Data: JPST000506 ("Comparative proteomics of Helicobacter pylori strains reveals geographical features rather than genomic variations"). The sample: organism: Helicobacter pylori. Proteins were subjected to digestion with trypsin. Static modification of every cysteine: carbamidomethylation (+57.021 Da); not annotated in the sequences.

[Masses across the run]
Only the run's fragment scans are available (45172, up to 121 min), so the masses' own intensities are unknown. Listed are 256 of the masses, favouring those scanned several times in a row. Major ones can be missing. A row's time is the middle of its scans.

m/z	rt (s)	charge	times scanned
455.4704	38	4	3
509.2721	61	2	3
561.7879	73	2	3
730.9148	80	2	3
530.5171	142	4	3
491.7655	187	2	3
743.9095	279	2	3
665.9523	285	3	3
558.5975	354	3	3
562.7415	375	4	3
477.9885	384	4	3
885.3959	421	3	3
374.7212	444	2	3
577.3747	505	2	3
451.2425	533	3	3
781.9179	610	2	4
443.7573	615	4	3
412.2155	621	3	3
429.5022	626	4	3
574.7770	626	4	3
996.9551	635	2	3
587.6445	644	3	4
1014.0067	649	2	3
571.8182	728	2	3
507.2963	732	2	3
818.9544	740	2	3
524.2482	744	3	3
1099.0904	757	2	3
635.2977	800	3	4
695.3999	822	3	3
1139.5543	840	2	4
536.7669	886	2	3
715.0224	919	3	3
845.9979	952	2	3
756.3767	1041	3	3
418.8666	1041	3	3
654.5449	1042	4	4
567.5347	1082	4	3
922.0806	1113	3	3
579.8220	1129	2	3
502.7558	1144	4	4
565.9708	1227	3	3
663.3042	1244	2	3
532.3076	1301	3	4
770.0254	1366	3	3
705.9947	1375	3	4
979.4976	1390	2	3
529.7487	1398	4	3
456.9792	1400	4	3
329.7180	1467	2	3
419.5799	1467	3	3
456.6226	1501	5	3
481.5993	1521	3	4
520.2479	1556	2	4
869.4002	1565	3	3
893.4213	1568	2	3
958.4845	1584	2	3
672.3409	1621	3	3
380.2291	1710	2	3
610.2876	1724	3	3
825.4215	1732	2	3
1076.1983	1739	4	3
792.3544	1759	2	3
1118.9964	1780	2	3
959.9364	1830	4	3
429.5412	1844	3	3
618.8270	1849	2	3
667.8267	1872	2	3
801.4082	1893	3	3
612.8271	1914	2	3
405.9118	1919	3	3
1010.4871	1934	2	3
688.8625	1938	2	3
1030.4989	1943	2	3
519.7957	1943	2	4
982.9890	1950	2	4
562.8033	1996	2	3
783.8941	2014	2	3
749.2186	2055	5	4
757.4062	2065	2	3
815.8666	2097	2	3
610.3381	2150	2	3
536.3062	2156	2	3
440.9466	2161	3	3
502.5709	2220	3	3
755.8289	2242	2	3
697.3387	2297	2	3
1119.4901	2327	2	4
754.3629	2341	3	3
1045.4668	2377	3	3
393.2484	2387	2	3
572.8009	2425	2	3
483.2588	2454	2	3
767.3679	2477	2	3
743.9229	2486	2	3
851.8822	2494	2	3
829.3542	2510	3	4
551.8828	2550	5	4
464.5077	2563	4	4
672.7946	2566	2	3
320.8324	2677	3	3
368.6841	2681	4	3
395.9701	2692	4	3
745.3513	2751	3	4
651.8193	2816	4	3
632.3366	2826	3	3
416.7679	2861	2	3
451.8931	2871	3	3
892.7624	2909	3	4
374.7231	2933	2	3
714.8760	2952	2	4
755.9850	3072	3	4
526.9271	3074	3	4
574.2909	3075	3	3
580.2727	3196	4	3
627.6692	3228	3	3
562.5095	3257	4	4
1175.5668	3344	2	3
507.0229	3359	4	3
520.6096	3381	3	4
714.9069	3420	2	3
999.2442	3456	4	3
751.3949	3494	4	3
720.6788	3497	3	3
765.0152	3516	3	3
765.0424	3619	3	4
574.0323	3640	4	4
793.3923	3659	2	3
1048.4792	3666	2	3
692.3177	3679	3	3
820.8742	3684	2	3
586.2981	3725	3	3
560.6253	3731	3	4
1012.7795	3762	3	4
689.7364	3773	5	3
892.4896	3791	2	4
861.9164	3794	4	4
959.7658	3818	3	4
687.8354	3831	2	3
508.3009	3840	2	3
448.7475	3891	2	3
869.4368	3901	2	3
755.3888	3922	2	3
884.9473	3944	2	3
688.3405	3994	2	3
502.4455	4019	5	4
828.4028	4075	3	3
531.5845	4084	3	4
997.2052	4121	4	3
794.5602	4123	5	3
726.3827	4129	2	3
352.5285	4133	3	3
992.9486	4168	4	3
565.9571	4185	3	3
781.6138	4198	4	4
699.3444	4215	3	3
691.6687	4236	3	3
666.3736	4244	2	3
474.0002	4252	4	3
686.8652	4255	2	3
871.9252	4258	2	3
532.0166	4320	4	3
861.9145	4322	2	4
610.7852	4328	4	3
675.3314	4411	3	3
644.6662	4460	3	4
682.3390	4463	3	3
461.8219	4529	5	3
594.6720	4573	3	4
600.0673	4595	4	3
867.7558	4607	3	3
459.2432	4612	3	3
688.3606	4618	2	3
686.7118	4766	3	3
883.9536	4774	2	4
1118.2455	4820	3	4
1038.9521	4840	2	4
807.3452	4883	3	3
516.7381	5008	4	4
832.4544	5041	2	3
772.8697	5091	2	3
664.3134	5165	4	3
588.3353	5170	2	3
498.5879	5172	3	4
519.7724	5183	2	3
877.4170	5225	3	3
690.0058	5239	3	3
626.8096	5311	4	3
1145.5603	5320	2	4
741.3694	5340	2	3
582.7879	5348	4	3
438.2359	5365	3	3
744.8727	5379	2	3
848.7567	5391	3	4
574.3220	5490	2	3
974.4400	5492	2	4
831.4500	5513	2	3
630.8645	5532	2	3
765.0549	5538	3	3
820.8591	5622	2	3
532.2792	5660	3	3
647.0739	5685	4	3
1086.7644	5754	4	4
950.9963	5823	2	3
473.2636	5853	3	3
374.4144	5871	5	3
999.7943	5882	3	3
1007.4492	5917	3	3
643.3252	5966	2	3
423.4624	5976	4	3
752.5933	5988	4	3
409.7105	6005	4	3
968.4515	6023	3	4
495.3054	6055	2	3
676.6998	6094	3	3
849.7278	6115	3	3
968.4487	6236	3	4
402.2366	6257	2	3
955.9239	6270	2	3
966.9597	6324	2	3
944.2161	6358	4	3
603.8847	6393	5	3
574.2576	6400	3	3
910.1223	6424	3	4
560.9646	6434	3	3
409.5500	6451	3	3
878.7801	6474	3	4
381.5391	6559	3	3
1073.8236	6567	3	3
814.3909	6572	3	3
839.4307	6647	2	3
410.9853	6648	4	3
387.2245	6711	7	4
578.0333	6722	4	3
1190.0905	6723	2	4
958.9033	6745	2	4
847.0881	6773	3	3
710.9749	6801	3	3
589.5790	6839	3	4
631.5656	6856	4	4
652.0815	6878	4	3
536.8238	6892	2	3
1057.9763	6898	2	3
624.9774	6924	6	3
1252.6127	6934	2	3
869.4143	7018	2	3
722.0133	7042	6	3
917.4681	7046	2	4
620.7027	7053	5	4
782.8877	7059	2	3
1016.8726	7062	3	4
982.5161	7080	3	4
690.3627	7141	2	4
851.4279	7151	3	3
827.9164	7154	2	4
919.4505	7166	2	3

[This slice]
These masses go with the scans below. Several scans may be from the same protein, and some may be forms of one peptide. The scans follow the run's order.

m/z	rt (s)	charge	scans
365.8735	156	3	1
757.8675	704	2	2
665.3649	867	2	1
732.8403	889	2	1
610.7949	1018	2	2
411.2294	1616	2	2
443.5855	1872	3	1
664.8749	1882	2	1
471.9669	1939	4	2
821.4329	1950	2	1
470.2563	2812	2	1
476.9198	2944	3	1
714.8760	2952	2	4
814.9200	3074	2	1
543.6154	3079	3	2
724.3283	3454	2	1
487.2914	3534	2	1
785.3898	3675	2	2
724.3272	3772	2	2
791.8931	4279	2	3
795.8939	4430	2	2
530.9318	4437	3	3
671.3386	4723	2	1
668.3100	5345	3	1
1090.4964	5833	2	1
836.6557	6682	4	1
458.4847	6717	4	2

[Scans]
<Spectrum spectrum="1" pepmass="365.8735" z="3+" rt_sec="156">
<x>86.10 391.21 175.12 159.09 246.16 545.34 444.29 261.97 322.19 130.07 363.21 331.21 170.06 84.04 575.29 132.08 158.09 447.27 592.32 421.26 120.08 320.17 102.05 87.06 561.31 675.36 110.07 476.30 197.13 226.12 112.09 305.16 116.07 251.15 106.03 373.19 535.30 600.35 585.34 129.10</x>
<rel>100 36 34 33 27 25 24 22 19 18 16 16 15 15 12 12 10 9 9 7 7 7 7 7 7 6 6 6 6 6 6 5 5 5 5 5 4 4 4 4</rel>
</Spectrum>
Peak identities:
ion	m/z
y1	175.12
y2	322.19
y3	421.26
y4	535.30
y5	592.32
b2	320.17
b3	391.21
b5	561.31
b6	675.36
y1-NH3	158.09
y2-NH3	305.16
y5-NH3	575.29
a3	363.21
immonium L/I	86.10
immonium N	87.06
immonium R-NH3	112.09
immonium F	120.08
Suggested sequence: RYAIGNVFR 0.99

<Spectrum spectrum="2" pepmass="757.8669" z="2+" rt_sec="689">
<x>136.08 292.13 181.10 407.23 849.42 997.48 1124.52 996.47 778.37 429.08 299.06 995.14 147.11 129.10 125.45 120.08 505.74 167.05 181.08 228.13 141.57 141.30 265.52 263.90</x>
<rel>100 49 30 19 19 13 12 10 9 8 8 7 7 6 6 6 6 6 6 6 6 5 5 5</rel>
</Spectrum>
Peak identities:
ion	m/z
y1	147.11
y3	407.23
y7	778.37
y8	849.42
y9	996.47
b2	292.13
y1-H2O	129.10
QV internal	228.13
immonium F	120.08
immonium Y	136.08
Suggested sequence: YQVQFAGGQEPYK 0.99

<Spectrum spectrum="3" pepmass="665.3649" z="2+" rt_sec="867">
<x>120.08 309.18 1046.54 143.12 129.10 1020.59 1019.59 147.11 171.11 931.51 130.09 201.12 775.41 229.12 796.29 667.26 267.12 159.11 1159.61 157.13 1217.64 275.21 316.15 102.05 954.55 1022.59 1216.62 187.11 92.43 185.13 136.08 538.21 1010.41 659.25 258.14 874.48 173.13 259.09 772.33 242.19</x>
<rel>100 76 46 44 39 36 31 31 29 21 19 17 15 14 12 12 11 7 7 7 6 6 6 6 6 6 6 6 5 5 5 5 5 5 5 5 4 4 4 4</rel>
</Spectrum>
Peak identities:
ion	m/z
y1	147.11
y2	275.21
y6	775.41
y7	874.48
y8	931.51
y9	1046.54
y10	1159.61
b2	171.11
y1-H2O	129.10
y1-NH3	130.09
a2	143.12
immonium E	102.05
Suggested sequence: IGLDGVEEELKK 0.99

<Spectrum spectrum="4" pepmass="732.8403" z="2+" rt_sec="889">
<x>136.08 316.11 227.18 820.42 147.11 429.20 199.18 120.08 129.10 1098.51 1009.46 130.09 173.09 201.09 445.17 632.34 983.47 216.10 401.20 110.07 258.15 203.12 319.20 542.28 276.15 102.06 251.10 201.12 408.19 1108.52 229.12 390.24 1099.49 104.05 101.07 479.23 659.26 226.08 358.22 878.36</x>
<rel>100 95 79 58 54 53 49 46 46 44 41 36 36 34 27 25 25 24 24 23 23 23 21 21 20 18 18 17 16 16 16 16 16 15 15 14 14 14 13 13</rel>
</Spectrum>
Peak identities:
ion	m/z
y1	147.11
y2	276.15
y1-H2O	129.10
y1-NH3	130.09
y2-H2O	258.15
b2-NH3	226.08
b8-NH3	878.36
a1	101.07
immonium E	102.06
immonium H	110.07
immonium F	120.08
Suggested sequence: QNDLSHAEFFEK 0.60
Probably mixed in: LLMVGTSEGVATCK/2 at m/z 733.37, with b2 227.18, b3 358.22, y3 408.19, y4 479.23, y10 1009.46

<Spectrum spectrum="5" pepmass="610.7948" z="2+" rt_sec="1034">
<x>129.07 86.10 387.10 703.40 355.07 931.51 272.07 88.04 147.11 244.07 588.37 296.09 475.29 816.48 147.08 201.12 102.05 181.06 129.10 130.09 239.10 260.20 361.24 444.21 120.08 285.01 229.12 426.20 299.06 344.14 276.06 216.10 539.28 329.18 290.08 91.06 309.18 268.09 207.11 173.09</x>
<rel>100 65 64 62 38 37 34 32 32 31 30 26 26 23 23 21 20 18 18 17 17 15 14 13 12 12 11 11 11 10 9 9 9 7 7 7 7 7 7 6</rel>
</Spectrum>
Peak identities:
ion	m/z
y1	147.11
y2	260.20
y3	361.24
y4	475.29
y5	588.37
y6	703.40
y7	816.48
y8	931.51
b2	290.08
y1-H2O	129.10
y1-NH3	130.09
b2-H2O	272.07
b3-H2O	387.10
a1	102.05
DL-CO internal	201.12
NT internal	216.10
DL internal	229.12
CD internal	276.06
LNT internal	329.18
DLD internal	344.14
DLNT internal	444.21
immonium L/I	86.10
immonium D	88.04
Suggested sequence: ECDLDLNTIK 0.99

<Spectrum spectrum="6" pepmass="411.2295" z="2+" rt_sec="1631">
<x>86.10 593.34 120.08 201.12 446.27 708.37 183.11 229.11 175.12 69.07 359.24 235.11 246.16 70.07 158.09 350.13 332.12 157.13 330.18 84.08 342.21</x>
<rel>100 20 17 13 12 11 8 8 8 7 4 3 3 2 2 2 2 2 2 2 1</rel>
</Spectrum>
Peak identities:
ion	m/z
y1	175.12
y2	246.16
y3	359.24
y4	446.27
y5	593.34
y6	708.37
b2	229.11
y1-NH3	158.09
y3-NH3	342.21
a2	201.12
FS internal	235.11
DFS-H2O internal	332.12
DFS internal	350.13
immonium L/I	86.10
immonium F	120.08
Suggested sequence: IDFSIAR 0.99

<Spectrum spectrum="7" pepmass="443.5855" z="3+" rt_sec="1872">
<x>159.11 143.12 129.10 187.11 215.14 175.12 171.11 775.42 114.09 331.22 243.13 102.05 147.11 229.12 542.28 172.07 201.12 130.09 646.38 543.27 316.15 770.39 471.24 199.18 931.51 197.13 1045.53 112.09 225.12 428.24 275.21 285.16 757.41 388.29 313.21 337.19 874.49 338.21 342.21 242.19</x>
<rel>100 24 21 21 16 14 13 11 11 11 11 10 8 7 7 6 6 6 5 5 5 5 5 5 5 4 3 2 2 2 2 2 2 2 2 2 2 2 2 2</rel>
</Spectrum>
Peak identities:
ion	m/z
y1	147.11
y2	275.21
y3	388.29
y5	646.38
y6	775.42
y7	874.49
y8	931.51
b2	171.11
y1-H2O	129.10
y1-NH3	130.09
y6-H2O	757.41
a2	143.12
GLN internal	285.16
immonium E	102.05
Suggested sequence: IGLNGVEEELKK 0.99

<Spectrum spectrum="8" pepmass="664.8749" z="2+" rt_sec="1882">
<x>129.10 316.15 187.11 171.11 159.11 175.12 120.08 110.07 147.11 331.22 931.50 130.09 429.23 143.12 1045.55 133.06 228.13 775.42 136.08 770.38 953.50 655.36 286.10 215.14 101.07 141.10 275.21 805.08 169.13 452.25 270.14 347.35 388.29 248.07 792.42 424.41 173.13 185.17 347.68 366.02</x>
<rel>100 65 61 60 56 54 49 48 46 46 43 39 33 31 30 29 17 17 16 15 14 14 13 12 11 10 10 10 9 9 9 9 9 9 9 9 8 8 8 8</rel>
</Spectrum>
Same neutral mass as scan 7, at another charge and at about the same time. Recurring here: scan 7's b2, y1, y2, y3, y6 and y8.
Peak identities:
ion	m/z
y1	147.11
y2	275.21
y3	388.29
y6	775.42
y8	931.50
y9	1045.55
b2	171.11
y1-H2O	129.10
y1-NH3	130.09
y7-NH3^2	429.23
a2	143.12
Suggested sequence: IGLNGVEEELKK 0.99

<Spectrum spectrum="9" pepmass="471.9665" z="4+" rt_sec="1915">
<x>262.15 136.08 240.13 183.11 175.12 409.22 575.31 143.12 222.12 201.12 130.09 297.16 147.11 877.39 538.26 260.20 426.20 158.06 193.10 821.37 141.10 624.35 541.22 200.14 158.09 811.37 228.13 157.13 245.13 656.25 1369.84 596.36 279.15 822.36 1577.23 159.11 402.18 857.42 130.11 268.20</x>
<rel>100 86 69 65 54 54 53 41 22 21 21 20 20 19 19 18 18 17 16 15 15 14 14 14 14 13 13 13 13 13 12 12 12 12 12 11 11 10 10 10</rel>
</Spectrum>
Peak identities: no ion series assigned
Suggested sequence: unassigned

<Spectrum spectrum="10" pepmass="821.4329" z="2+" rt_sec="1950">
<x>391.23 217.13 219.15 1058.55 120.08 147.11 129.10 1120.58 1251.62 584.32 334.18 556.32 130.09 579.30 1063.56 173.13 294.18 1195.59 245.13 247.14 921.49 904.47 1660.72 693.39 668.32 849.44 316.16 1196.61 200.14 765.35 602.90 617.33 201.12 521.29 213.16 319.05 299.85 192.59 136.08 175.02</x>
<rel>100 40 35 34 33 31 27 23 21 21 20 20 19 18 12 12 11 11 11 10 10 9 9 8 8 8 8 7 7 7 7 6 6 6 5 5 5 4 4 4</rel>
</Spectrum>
Peak identities:
ion	m/z
y1	147.11
y2	294.18
y3	391.23
y5	579.30
y8	921.49
y9	1058.55
y10	1195.59
b2	247.14
b3	334.18
b5	584.32
b7	849.44
b9	1063.56
b10	1120.58
b11	1251.62
y1-H2O	129.10
y1-NH3	130.09
y8-NH3	904.47
b3-H2O	316.16
a2	219.15
a5	556.32
SL-CO internal	173.13
SL internal	201.12
PF-CO internal	217.13
PF internal	245.13
immonium F	120.08
Suggested sequence: FVSLHHQTLGMPFK 0.99

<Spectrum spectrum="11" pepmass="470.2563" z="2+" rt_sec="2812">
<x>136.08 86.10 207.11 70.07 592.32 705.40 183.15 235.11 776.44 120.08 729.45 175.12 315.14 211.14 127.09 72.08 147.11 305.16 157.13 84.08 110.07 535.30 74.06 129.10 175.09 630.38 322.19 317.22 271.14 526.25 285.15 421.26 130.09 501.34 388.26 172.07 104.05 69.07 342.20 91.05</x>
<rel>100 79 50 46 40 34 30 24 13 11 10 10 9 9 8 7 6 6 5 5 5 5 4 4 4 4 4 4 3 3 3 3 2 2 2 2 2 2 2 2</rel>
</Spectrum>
Against scan 1, the neutral mass is about 156.10 Da lighter. Shared peaks include that scan's y1, y2, y3, y4 and y5. Moved by the same mass: scan 1's b3 to 235.11 (b2 here).
Peak identities:
ion	m/z
y1	175.12
y2	322.19
y3	421.26
y4	535.30
y5	592.32
y6	705.40
y7	776.44
b2	235.11
y2-NH3	305.16
a2	207.11
GN internal	172.07
GNV internal	271.14
IGN internal	285.15
immonium V	72.08
immonium L/I	86.10
immonium F	120.08
immonium Y	136.08
Suggested sequence: YAIGNVFR 0.99

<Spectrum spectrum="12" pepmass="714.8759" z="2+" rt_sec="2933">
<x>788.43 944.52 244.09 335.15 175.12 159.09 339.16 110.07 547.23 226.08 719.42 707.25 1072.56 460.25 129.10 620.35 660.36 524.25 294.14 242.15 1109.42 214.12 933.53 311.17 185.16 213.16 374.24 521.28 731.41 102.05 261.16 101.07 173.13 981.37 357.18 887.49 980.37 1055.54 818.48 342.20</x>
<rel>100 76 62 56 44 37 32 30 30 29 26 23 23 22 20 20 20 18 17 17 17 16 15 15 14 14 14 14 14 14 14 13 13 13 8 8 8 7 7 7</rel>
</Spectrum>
Peak identities:
ion	m/z
y1	175.12
y4	460.25
y6	660.36
y7	731.41
y8	788.43
y9	887.49
y10	944.52
y11	1072.56
b2	244.09
b3	357.18
y11-NH3	1055.54
b2-H2O	226.08
b3-H2O	339.16
b5-H2O	524.25
a1	102.05
GVG internal	214.12
LQ internal	242.15
immonium Q	101.07
Suggested sequence: ENLQGVGASIGIDR 0.99

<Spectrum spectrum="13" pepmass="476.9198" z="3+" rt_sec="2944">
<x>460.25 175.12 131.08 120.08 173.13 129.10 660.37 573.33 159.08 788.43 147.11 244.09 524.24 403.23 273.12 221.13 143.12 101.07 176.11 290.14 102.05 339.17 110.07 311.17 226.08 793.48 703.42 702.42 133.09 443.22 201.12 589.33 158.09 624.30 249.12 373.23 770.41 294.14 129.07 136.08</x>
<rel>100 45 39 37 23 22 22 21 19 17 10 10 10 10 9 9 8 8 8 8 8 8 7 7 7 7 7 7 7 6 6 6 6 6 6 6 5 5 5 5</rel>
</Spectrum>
Same neutral mass as scan 12, at another charge and at about the same time. Shared peaks include scan 12's b2, y1, y4, y6 and y8.
Peak identities:
ion	m/z
y1	175.12
y2	290.14
y3	403.23
y4	460.25
y5	573.33
y6	660.37
y8	788.43
b2	244.09
y1-NH3	158.09
y2-NH3	273.12
y4-NH3	443.22
y8-H2O	770.41
b2-H2O	226.08
b3-H2O	339.17
b5-H2O	524.24
b6-NH3	624.30
a1	102.05
GA internal	129.07
AS-CO internal	131.08
AS internal	159.08
SI-CO internal	173.13
SI internal	201.12
immonium Q	101.07
Suggested sequence: ENLQGVGASIGIDR 0.99

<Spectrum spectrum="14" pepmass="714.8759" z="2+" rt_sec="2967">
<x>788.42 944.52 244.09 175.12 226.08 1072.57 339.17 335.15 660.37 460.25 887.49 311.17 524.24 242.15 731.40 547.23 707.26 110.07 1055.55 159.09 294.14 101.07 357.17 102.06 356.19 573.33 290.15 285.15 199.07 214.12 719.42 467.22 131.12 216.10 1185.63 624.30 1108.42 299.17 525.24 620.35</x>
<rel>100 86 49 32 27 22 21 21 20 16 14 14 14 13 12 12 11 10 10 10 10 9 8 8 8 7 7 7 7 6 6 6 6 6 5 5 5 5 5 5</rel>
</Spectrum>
The same precursor as scan 12. Recurring here: that scan's y1, y4, y6, y7, y8, y9, y10 and y11.
Peak identities:
ion	m/z
y1	175.12
y2	290.15
y4	460.25
y5	573.33
y6	660.37
y7	731.40
y8	788.42
y9	887.49
y10	944.52
y11	1072.57
b2	244.09
b3	357.17
y11-NH3	1055.55
b2-H2O	226.08
b3-H2O	339.17
b4-H2O	467.22
b5-H2O	524.24
b6-NH3	624.30
a1	102.06
a2	216.10
GVG internal	214.12
LQ internal	242.15
QGV internal	285.15
LQG internal	299.17
NLQ internal	356.19
immonium Q	101.07
Suggested sequence: ENLQGVGASIGIDR 0.99

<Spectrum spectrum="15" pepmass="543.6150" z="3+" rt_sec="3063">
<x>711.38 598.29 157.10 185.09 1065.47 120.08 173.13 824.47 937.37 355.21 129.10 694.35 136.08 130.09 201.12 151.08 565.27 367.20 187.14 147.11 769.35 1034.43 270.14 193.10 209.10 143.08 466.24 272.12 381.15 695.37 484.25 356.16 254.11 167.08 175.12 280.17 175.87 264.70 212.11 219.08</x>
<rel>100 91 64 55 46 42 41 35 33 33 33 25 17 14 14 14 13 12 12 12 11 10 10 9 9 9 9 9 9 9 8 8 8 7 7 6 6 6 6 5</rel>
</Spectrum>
Peak identities:
ion	m/z
y1	147.11
y3	355.21
y4	484.25
y5	598.29
y6	711.38
y7	824.47
b2	185.09
b3	272.12
y1-H2O	129.10
y1-NH3	130.09
y2-NH3	201.12
y4-H2O	466.24
y6-NH3	694.35
b2-H2O	167.08
b3-H2O	254.11
b4-H2O	367.20
a2	157.10
HA internal	209.10
SM internal	219.08
NEH internal	381.15
Suggested sequence: SPSLSMTTIINEHAK 0.99

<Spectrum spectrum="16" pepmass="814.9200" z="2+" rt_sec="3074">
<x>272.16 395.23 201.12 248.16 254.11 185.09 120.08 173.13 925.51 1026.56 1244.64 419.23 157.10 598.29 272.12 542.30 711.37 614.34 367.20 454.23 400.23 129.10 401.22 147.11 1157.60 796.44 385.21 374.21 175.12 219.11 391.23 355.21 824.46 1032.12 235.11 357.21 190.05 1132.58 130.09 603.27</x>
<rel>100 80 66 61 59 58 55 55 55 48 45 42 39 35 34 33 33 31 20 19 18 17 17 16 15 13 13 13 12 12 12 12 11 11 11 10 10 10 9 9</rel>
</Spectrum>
Same neutral mass as scan 15, at another charge and at about the same time. Shared peaks include that scan's b2, b3, y1, y3, y5, y6 and y7.
Peak identities:
ion	m/z
y1	147.11
y3	355.21
y5	598.29
y6	711.37
y7	824.46
y8	925.51
y9	1026.56
y10	1157.60
y11	1244.64
b2	185.09
b3	272.12
b4	385.21
y1-H2O	129.10
y1-NH3	130.09
y2-NH3	201.12
b3-H2O	254.11
b4-H2O	367.20
b5-H2O	454.23
a2	157.10
a4	357.21
Suggested sequence: SPSLSMTTIINEHAK 0.99

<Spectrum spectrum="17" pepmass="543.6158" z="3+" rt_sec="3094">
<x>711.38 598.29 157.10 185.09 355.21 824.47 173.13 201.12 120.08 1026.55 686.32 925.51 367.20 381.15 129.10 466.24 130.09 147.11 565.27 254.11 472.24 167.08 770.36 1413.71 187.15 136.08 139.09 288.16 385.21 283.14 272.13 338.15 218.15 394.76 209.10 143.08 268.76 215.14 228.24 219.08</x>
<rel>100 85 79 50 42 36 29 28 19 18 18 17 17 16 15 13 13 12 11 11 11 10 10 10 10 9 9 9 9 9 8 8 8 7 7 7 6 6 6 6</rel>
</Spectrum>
Same neutral mass as scan 16, at another charge and at about the same time. The peaks in common include that scan's b4, y1, y3, y5, y6, y7, y8 and y9.
Peak identities:
ion	m/z
y1	147.11
y2	218.15
y3	355.21
y5	598.29
y6	711.38
y7	824.47
y8	925.51
y9	1026.55
b2	185.09
b3	272.13
b4	385.21
b5	472.24
y1-H2O	129.10
y1-NH3	130.09
y2-NH3	201.12
y4-H2O	466.24
b2-H2O	167.08
b3-H2O	254.11
b4-H2O	367.20
b7-H2O	686.32
a2	157.10
TI-CO internal	187.15
HA internal	209.10
TI internal	215.14
SM internal	219.08
SLS internal	288.16
EHA internal	338.15
NEH internal	381.15
Suggested sequence: SPSLSMTTIINEHAK 0.99

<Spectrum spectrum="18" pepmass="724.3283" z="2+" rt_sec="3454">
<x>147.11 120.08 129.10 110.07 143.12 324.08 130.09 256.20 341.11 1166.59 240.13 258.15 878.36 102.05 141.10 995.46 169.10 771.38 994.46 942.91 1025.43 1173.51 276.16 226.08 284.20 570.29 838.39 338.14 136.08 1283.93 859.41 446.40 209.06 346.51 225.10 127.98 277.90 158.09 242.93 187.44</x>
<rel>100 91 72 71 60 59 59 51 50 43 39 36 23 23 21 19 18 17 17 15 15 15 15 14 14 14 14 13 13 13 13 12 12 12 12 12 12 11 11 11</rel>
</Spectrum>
Peak identities:
ion	m/z
y1	147.11
y2	276.16
y4	570.29
y8	994.46
b2	226.08
b3	341.11
b8	878.36
b9	1025.43
y1-H2O	129.10
y1-NH3	130.09
y2-H2O	258.15
b2-NH3	209.06
b3-NH3	324.08
SH internal	225.10
HAE internal	338.14
immonium E	102.05
immonium H	110.07
immonium F	120.08
y8 13C	995.46
Suggested sequence: (-17.03)-QNDLSHAEFFEK 0.99

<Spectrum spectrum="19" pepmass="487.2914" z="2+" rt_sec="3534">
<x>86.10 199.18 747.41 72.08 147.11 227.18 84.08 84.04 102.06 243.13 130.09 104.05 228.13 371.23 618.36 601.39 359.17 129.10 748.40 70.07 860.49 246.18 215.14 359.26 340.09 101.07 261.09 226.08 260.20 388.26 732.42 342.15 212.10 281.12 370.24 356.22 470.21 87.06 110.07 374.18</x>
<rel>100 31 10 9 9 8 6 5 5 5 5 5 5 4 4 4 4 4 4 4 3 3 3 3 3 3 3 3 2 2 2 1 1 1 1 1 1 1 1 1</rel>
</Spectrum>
Peak identities:
ion	m/z
y1	147.11
y2	260.20
y3	388.26
y5	618.36
y6	747.41
y7	860.49
b2	227.18
b3	356.22
y1-H2O	129.10
y1-NH3	130.09
y3-H2O	370.24
y3-NH3	371.23
a2	199.18
LE-CO internal	215.14
VQ internal	228.13
LE internal	243.13
EM internal	261.09
MVQ internal	359.17
LEM internal	374.18
immonium V	72.08
immonium E-H2O	84.04
immonium K-NH3	84.08
immonium L/I	86.10
immonium Q	101.07
immonium E	102.06
immonium M	104.05
Suggested sequence: LLEMVQIK 0.99

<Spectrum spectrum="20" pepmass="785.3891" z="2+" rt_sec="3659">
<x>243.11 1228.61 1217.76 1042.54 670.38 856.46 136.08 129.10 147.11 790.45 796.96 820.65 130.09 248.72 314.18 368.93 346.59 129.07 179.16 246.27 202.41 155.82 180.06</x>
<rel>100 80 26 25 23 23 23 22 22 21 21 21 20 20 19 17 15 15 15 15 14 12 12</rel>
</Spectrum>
Peak identities: no ion series assigned
Suggested sequence: unidentified

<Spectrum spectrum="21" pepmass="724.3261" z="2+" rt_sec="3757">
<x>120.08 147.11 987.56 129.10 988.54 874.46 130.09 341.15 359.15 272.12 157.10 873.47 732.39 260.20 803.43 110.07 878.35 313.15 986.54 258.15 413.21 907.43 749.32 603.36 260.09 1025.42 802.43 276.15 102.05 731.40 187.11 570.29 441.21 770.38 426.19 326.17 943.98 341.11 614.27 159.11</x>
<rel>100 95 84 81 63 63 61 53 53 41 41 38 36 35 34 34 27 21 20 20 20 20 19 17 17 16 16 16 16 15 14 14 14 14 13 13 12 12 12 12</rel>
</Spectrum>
Same precursor as scan 18, but 5 min later. Shared peaks include scan 18's b3, b8, b9, y1, y2 and y4.
Peak identities:
ion	m/z
y1	147.11
y2	276.15
y4	570.29
y6	770.38
y7	907.43
b3	341.11
b7	749.32
b8	878.35
b9	1025.42
y1-H2O	129.10
y1-NH3	130.09
y2-H2O	258.15
immonium E	102.05
immonium H	110.07
immonium F	120.08
Suggested sequence: (-17.03)-QNDLSHAEFFEK 0.99

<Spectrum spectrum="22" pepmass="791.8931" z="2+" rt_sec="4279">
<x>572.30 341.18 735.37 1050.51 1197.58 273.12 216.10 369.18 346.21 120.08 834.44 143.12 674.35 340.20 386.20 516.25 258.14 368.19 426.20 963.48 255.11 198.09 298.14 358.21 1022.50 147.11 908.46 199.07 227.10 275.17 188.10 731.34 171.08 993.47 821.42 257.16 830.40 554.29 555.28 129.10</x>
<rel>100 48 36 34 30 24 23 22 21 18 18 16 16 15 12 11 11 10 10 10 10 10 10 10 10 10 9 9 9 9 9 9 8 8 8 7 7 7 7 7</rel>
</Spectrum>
Peak identities:
ion	m/z
y1	147.11
y2	275.17
y3	346.21
y5	572.30
y6	735.37
y7	834.44
y8	963.48
y9	1050.51
y10	1197.58
b2	216.10
b3	273.12
b4	386.20
y1-H2O	129.10
y2-H2O	257.16
y2-NH3	258.14
y5-H2O	554.29
y5-NH3	555.28
b2-H2O	198.09
b2-NH3	199.07
b3-H2O	255.11
b4-H2O	368.19
b4-NH3	369.18
b5-NH3	516.25
b7-H2O	731.34
b8-H2O	830.40
b9-H2O	993.47
a2	188.10
a4	358.21
PE internal	227.10
PEA internal	298.14
PEAQ internal	426.20
immonium F	120.08
Suggested sequence: QSGIFSEVYPEAQK 0.99

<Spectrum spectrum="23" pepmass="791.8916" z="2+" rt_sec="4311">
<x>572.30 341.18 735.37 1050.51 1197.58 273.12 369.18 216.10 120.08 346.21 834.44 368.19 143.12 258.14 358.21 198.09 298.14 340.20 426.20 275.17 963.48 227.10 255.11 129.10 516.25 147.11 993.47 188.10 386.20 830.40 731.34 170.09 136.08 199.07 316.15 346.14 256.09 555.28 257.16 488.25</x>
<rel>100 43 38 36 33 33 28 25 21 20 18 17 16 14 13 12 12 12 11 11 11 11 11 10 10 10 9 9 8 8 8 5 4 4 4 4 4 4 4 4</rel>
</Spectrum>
The same precursor as scan 22. The peaks in common include scan 22's y2, y3, y5, y6, y7, y8, y9 and y10.
Peak identities:
ion	m/z
y1	147.11
y2	275.17
y3	346.21
y5	572.30
y6	735.37
y7	834.44
y8	963.48
y9	1050.51
y10	1197.58
b2	216.10
b3	273.12
b4	386.20
y1-H2O	129.10
y2-H2O	257.16
y2-NH3	258.14
y5-NH3	555.28
b2-H2O	198.09
b2-NH3	199.07
b3-H2O	255.11
b3-NH3	256.09
b4-H2O	368.19
b4-NH3	369.18
b5-NH3	516.25
b7-H2O	731.34
b8-H2O	830.40
b9-H2O	993.47
a2	188.10
a4	358.21
PE internal	227.10
PEA internal	298.14
SEV internal	316.15
PEAQ internal	426.20
immonium F	120.08
immonium Y	136.08
Suggested sequence: QSGIFSEVYPEAQK 0.99

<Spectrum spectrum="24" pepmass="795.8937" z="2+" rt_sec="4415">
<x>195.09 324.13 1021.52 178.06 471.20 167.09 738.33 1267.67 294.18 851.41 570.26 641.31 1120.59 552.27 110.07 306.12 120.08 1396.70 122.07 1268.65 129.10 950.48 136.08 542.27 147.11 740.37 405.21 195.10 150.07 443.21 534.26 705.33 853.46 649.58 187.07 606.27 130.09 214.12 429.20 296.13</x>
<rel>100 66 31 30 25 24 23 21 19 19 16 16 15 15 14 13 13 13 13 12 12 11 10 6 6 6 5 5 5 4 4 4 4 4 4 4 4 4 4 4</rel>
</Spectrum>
Peak identities:
ion	m/z
y1	147.11
y2	294.18
y4	552.27
y6	738.33
y7	851.41
y8	950.48
y9	1021.52
y10	1120.59
y11	1267.67
y12	1396.70
b2	195.09
b3	324.13
b4	471.20
b5	570.26
b6	641.31
b7	740.37
b8	853.46
y1-H2O	129.10
y1-NH3	130.09
y3-H2O	405.21
y4-H2O	534.26
b3-H2O	306.12
a2	167.09
a3	296.13
a4	443.21
a5	542.27
GE internal	187.07
IGEE internal	429.20
immonium H	110.07
immonium F	120.08
Suggested sequence: GHEFVAVIGEEEFK 0.99

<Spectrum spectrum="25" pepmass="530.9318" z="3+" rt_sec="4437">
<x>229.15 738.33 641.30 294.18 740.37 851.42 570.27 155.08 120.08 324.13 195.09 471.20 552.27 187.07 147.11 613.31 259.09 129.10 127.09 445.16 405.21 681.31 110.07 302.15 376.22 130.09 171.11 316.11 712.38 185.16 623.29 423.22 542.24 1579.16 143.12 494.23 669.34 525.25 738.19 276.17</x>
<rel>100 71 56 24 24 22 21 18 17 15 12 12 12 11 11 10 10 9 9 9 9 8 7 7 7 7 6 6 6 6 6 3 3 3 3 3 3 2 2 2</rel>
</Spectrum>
The same neutral mass as scan 24, at another charge and at about the same time. Shared peaks include that scan's b5, b6, b7, y1, y2, y4, y6 and y7.
Peak identities:
ion	m/z
y1	147.11
y2	294.18
y3	423.22
y4	552.27
y5	681.31
y6	738.33
y7	851.42
b2	195.09
b3	324.13
b4	471.20
b5	570.27
b6	641.30
b7	740.37
y1-H2O	129.10
y1-NH3	130.09
y2-H2O	276.17
y3-H2O	405.21
b6-H2O	623.29
a6	613.31
a7	712.38
VA-CO internal	143.12
VA internal	171.11
GE internal	187.07
EE internal	259.09
GEE internal	316.11
GEEE internal	445.16
immonium H	110.07
immonium F	120.08
Suggested sequence: GHEFVAVIGEEEFK 0.99

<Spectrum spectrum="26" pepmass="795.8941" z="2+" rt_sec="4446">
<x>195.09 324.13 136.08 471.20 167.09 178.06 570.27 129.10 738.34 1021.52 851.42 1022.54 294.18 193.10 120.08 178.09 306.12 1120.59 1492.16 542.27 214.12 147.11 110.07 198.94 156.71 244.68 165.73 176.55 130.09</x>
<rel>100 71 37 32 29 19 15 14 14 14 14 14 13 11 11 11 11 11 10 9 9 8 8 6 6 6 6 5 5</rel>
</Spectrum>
Same neutral mass as scan 25, in a different charge state and at about the same time. The peaks in common include scan 25's b2, b3, b4, b5, y1, y2, y6 and y7.
Peak identities:
ion	m/z
y1	147.11
y2	294.18
y6	738.34
y7	851.42
y9	1021.52
y10	1120.59
b2	195.09
b3	324.13
b4	471.20
b5	570.27
y1-H2O	129.10
y1-NH3	130.09
b3-H2O	306.12
a2	167.09
immonium H	110.07
immonium F	120.08
Suggested sequence: GHEFVAVIGEEEFK 0.99

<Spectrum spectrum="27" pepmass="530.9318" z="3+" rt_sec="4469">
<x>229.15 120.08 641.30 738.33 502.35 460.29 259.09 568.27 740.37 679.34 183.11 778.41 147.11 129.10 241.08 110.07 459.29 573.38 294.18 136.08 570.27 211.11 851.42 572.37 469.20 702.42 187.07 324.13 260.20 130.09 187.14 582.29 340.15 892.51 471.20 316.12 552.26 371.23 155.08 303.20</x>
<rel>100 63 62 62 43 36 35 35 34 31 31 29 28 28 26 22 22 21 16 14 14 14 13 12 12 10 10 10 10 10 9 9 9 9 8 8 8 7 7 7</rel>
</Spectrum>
The same precursor as scan 25. Shared peaks include that scan's b5, b6, b7, y1, y2, y4, y6 and y7.
Peak identities:
ion	m/z
y1	147.11
y2	294.18
y4	552.26
y6	738.33
y7	851.42
b3	324.13
b4	471.20
b5	570.27
b6	641.30
b7	740.37
y1-H2O	129.10
y1-NH3	130.09
GEE internal	316.12
immonium H	110.07
immonium F	120.08
Suggested sequence: GHEFVAVIGEEEFK 0.99

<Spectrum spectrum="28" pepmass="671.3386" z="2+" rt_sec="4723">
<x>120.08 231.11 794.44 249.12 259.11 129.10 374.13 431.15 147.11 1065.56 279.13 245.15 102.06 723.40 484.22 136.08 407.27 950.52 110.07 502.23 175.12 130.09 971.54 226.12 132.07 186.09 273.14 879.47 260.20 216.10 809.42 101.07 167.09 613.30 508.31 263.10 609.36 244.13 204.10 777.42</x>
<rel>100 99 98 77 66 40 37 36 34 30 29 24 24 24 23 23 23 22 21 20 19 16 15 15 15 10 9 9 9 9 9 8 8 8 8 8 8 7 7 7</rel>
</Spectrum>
Peak identities:
ion	m/z
y1	147.11
y2	260.20
y3	407.27
y4	508.31
y5	609.36
y6	723.40
y7	794.44
y9	950.52
y10	1065.56
y1-H2O	129.10
y1-NH3	130.09
y7-NH3	777.42
b2-H2O	259.11
b3-H2O	374.13
b4-H2O	431.15
a1	102.06
a2	249.12
NT internal	216.10
FD internal	263.10
immonium F	120.08
Suggested sequence: EFDGVANTTFLK 0.99

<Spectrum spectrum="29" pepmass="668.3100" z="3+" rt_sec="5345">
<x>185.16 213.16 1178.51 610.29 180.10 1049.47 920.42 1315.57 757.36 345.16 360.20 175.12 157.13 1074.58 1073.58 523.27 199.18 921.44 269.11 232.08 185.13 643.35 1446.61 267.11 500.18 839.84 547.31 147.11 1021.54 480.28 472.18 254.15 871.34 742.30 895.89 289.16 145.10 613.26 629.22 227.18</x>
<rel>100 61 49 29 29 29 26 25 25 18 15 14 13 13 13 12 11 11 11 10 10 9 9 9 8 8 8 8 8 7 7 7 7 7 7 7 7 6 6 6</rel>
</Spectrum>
Peak identities:
ion	m/z
y1	175.12
y2	289.16
y3	360.20
y4	523.27
y5	610.29
y6	757.36
y7	920.42
y8	1049.47
y9	1178.51
y10	1315.57
y11	1446.61
y14^2	895.89
b2	213.16
a2	185.16
IA-CO internal	157.13
IA internal	185.13
LI-CO internal	199.18
LI internal	227.18
AC internal	232.08
HE internal	267.11
MH internal	269.11
IAC internal	345.16
ACMH internal	500.18
Suggested sequence: VLIACMHEEYFSYANR 0.99

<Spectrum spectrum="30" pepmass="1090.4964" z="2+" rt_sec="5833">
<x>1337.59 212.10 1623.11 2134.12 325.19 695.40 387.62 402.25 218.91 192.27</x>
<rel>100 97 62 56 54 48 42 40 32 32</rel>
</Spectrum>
Peak identities:
ion	m/z
y4	402.25
y12	1337.59
PNI internal	325.19
Suggested sequence: ANPNIDAFCIQACESSGGLR 0.60

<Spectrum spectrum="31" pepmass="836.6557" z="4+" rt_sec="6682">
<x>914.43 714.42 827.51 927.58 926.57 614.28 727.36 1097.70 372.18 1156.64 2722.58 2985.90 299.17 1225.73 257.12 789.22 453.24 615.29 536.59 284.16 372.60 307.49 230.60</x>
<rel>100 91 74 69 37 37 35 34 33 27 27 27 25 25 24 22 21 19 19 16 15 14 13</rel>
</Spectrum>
Peak identities: no ion series assigned
Suggested sequence: no reliable match

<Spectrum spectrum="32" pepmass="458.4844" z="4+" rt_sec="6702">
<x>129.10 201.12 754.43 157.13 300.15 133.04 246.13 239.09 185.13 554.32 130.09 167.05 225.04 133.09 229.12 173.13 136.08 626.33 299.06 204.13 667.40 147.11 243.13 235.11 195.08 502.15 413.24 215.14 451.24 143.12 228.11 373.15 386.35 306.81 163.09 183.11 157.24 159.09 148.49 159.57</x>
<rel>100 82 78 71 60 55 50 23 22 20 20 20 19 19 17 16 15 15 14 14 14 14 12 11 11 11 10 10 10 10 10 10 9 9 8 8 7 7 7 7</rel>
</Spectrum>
Peak identities:
ion	m/z
y1	147.11
y4	554.32
y5	667.40
y6	754.43
b2	185.13
b3	300.15
b4	413.24
y1-H2O	129.10
y1-NH3	130.09
a2	157.13
immonium C(cam)	133.04
Suggested sequence: ALDLEDFCISINHRK 0.95

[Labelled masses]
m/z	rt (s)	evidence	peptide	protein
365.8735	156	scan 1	RYAIGNVFR	hisS
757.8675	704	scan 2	YQVQFAGGQEPYK	jhp_0673 (or a close relative)
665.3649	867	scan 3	IGLDGVEEELKK	hisS (or a close relative)
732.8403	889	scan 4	QNDLSHAEFFEK (uncertain)	hisS, if the peptide is right
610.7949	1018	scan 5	ECDLDLNTIK	a variant or close relative of hisS
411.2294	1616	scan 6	IDFSIAR	hisS
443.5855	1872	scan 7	IGLNGVEEELKK	hisS
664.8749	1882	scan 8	IGLNGVEEELKK	hisS
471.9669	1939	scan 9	no label	-
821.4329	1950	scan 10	FVSLHHQTLGMPFK	a variant or close relative of hisS
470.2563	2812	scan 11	YAIGNVFR	hisS
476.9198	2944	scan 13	ENLQGVGASIGIDR	hisS
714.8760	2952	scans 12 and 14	ENLQGVGASIGIDR	hisS
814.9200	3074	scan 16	SPSLSMTTIINEHAK	a variant or close relative of jhp_0673
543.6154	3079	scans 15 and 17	SPSLSMTTIINEHAK	a variant or close relative of jhp_0673
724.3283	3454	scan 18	(-17.03)-QNDLSHAEFFEK	hisS
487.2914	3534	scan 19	LLEMVQIK	hisS
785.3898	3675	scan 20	no label	-
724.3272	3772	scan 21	(-17.03)-QNDLSHAEFFEK	hisS
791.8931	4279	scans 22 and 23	QSGIFSEVYPEAQK	hisS
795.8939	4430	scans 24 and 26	GHEFVAVIGEEEFK	hisS
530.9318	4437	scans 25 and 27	GHEFVAVIGEEEFK	hisS
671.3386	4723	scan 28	EFDGVANTTFLK	a variant or close relative of jhp_0673
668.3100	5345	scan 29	VLIACMHEEYFSYANR	hisS
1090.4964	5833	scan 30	ANPNIDAFCIQACESSGGLR (uncertain)	jhp_0673 (or a close relative), if the peptide is right
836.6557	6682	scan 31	no label	-
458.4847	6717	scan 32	ALDLEDFCISINHRK	a variant or close relative of hisS

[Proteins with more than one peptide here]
- Scans 1, 3, 5, 6, 7, 8, 10, 11, 12, 13, 14, 18, 19, 21, 22, 23, 24, 25, 26, 27, 29 and 32: 14 peptides of Histidine--tRNA ligase (hisS, Q9ZK27) or of its close relatives. Scan 4 may belong here too.
- Scans 2, 15, 16, 17 and 28: 3 peptides of Uncharacterized aminotransferase jhp_0673 (jhp_0673, Q9ZLA7) or of its close relatives. Scan 30 may belong here too.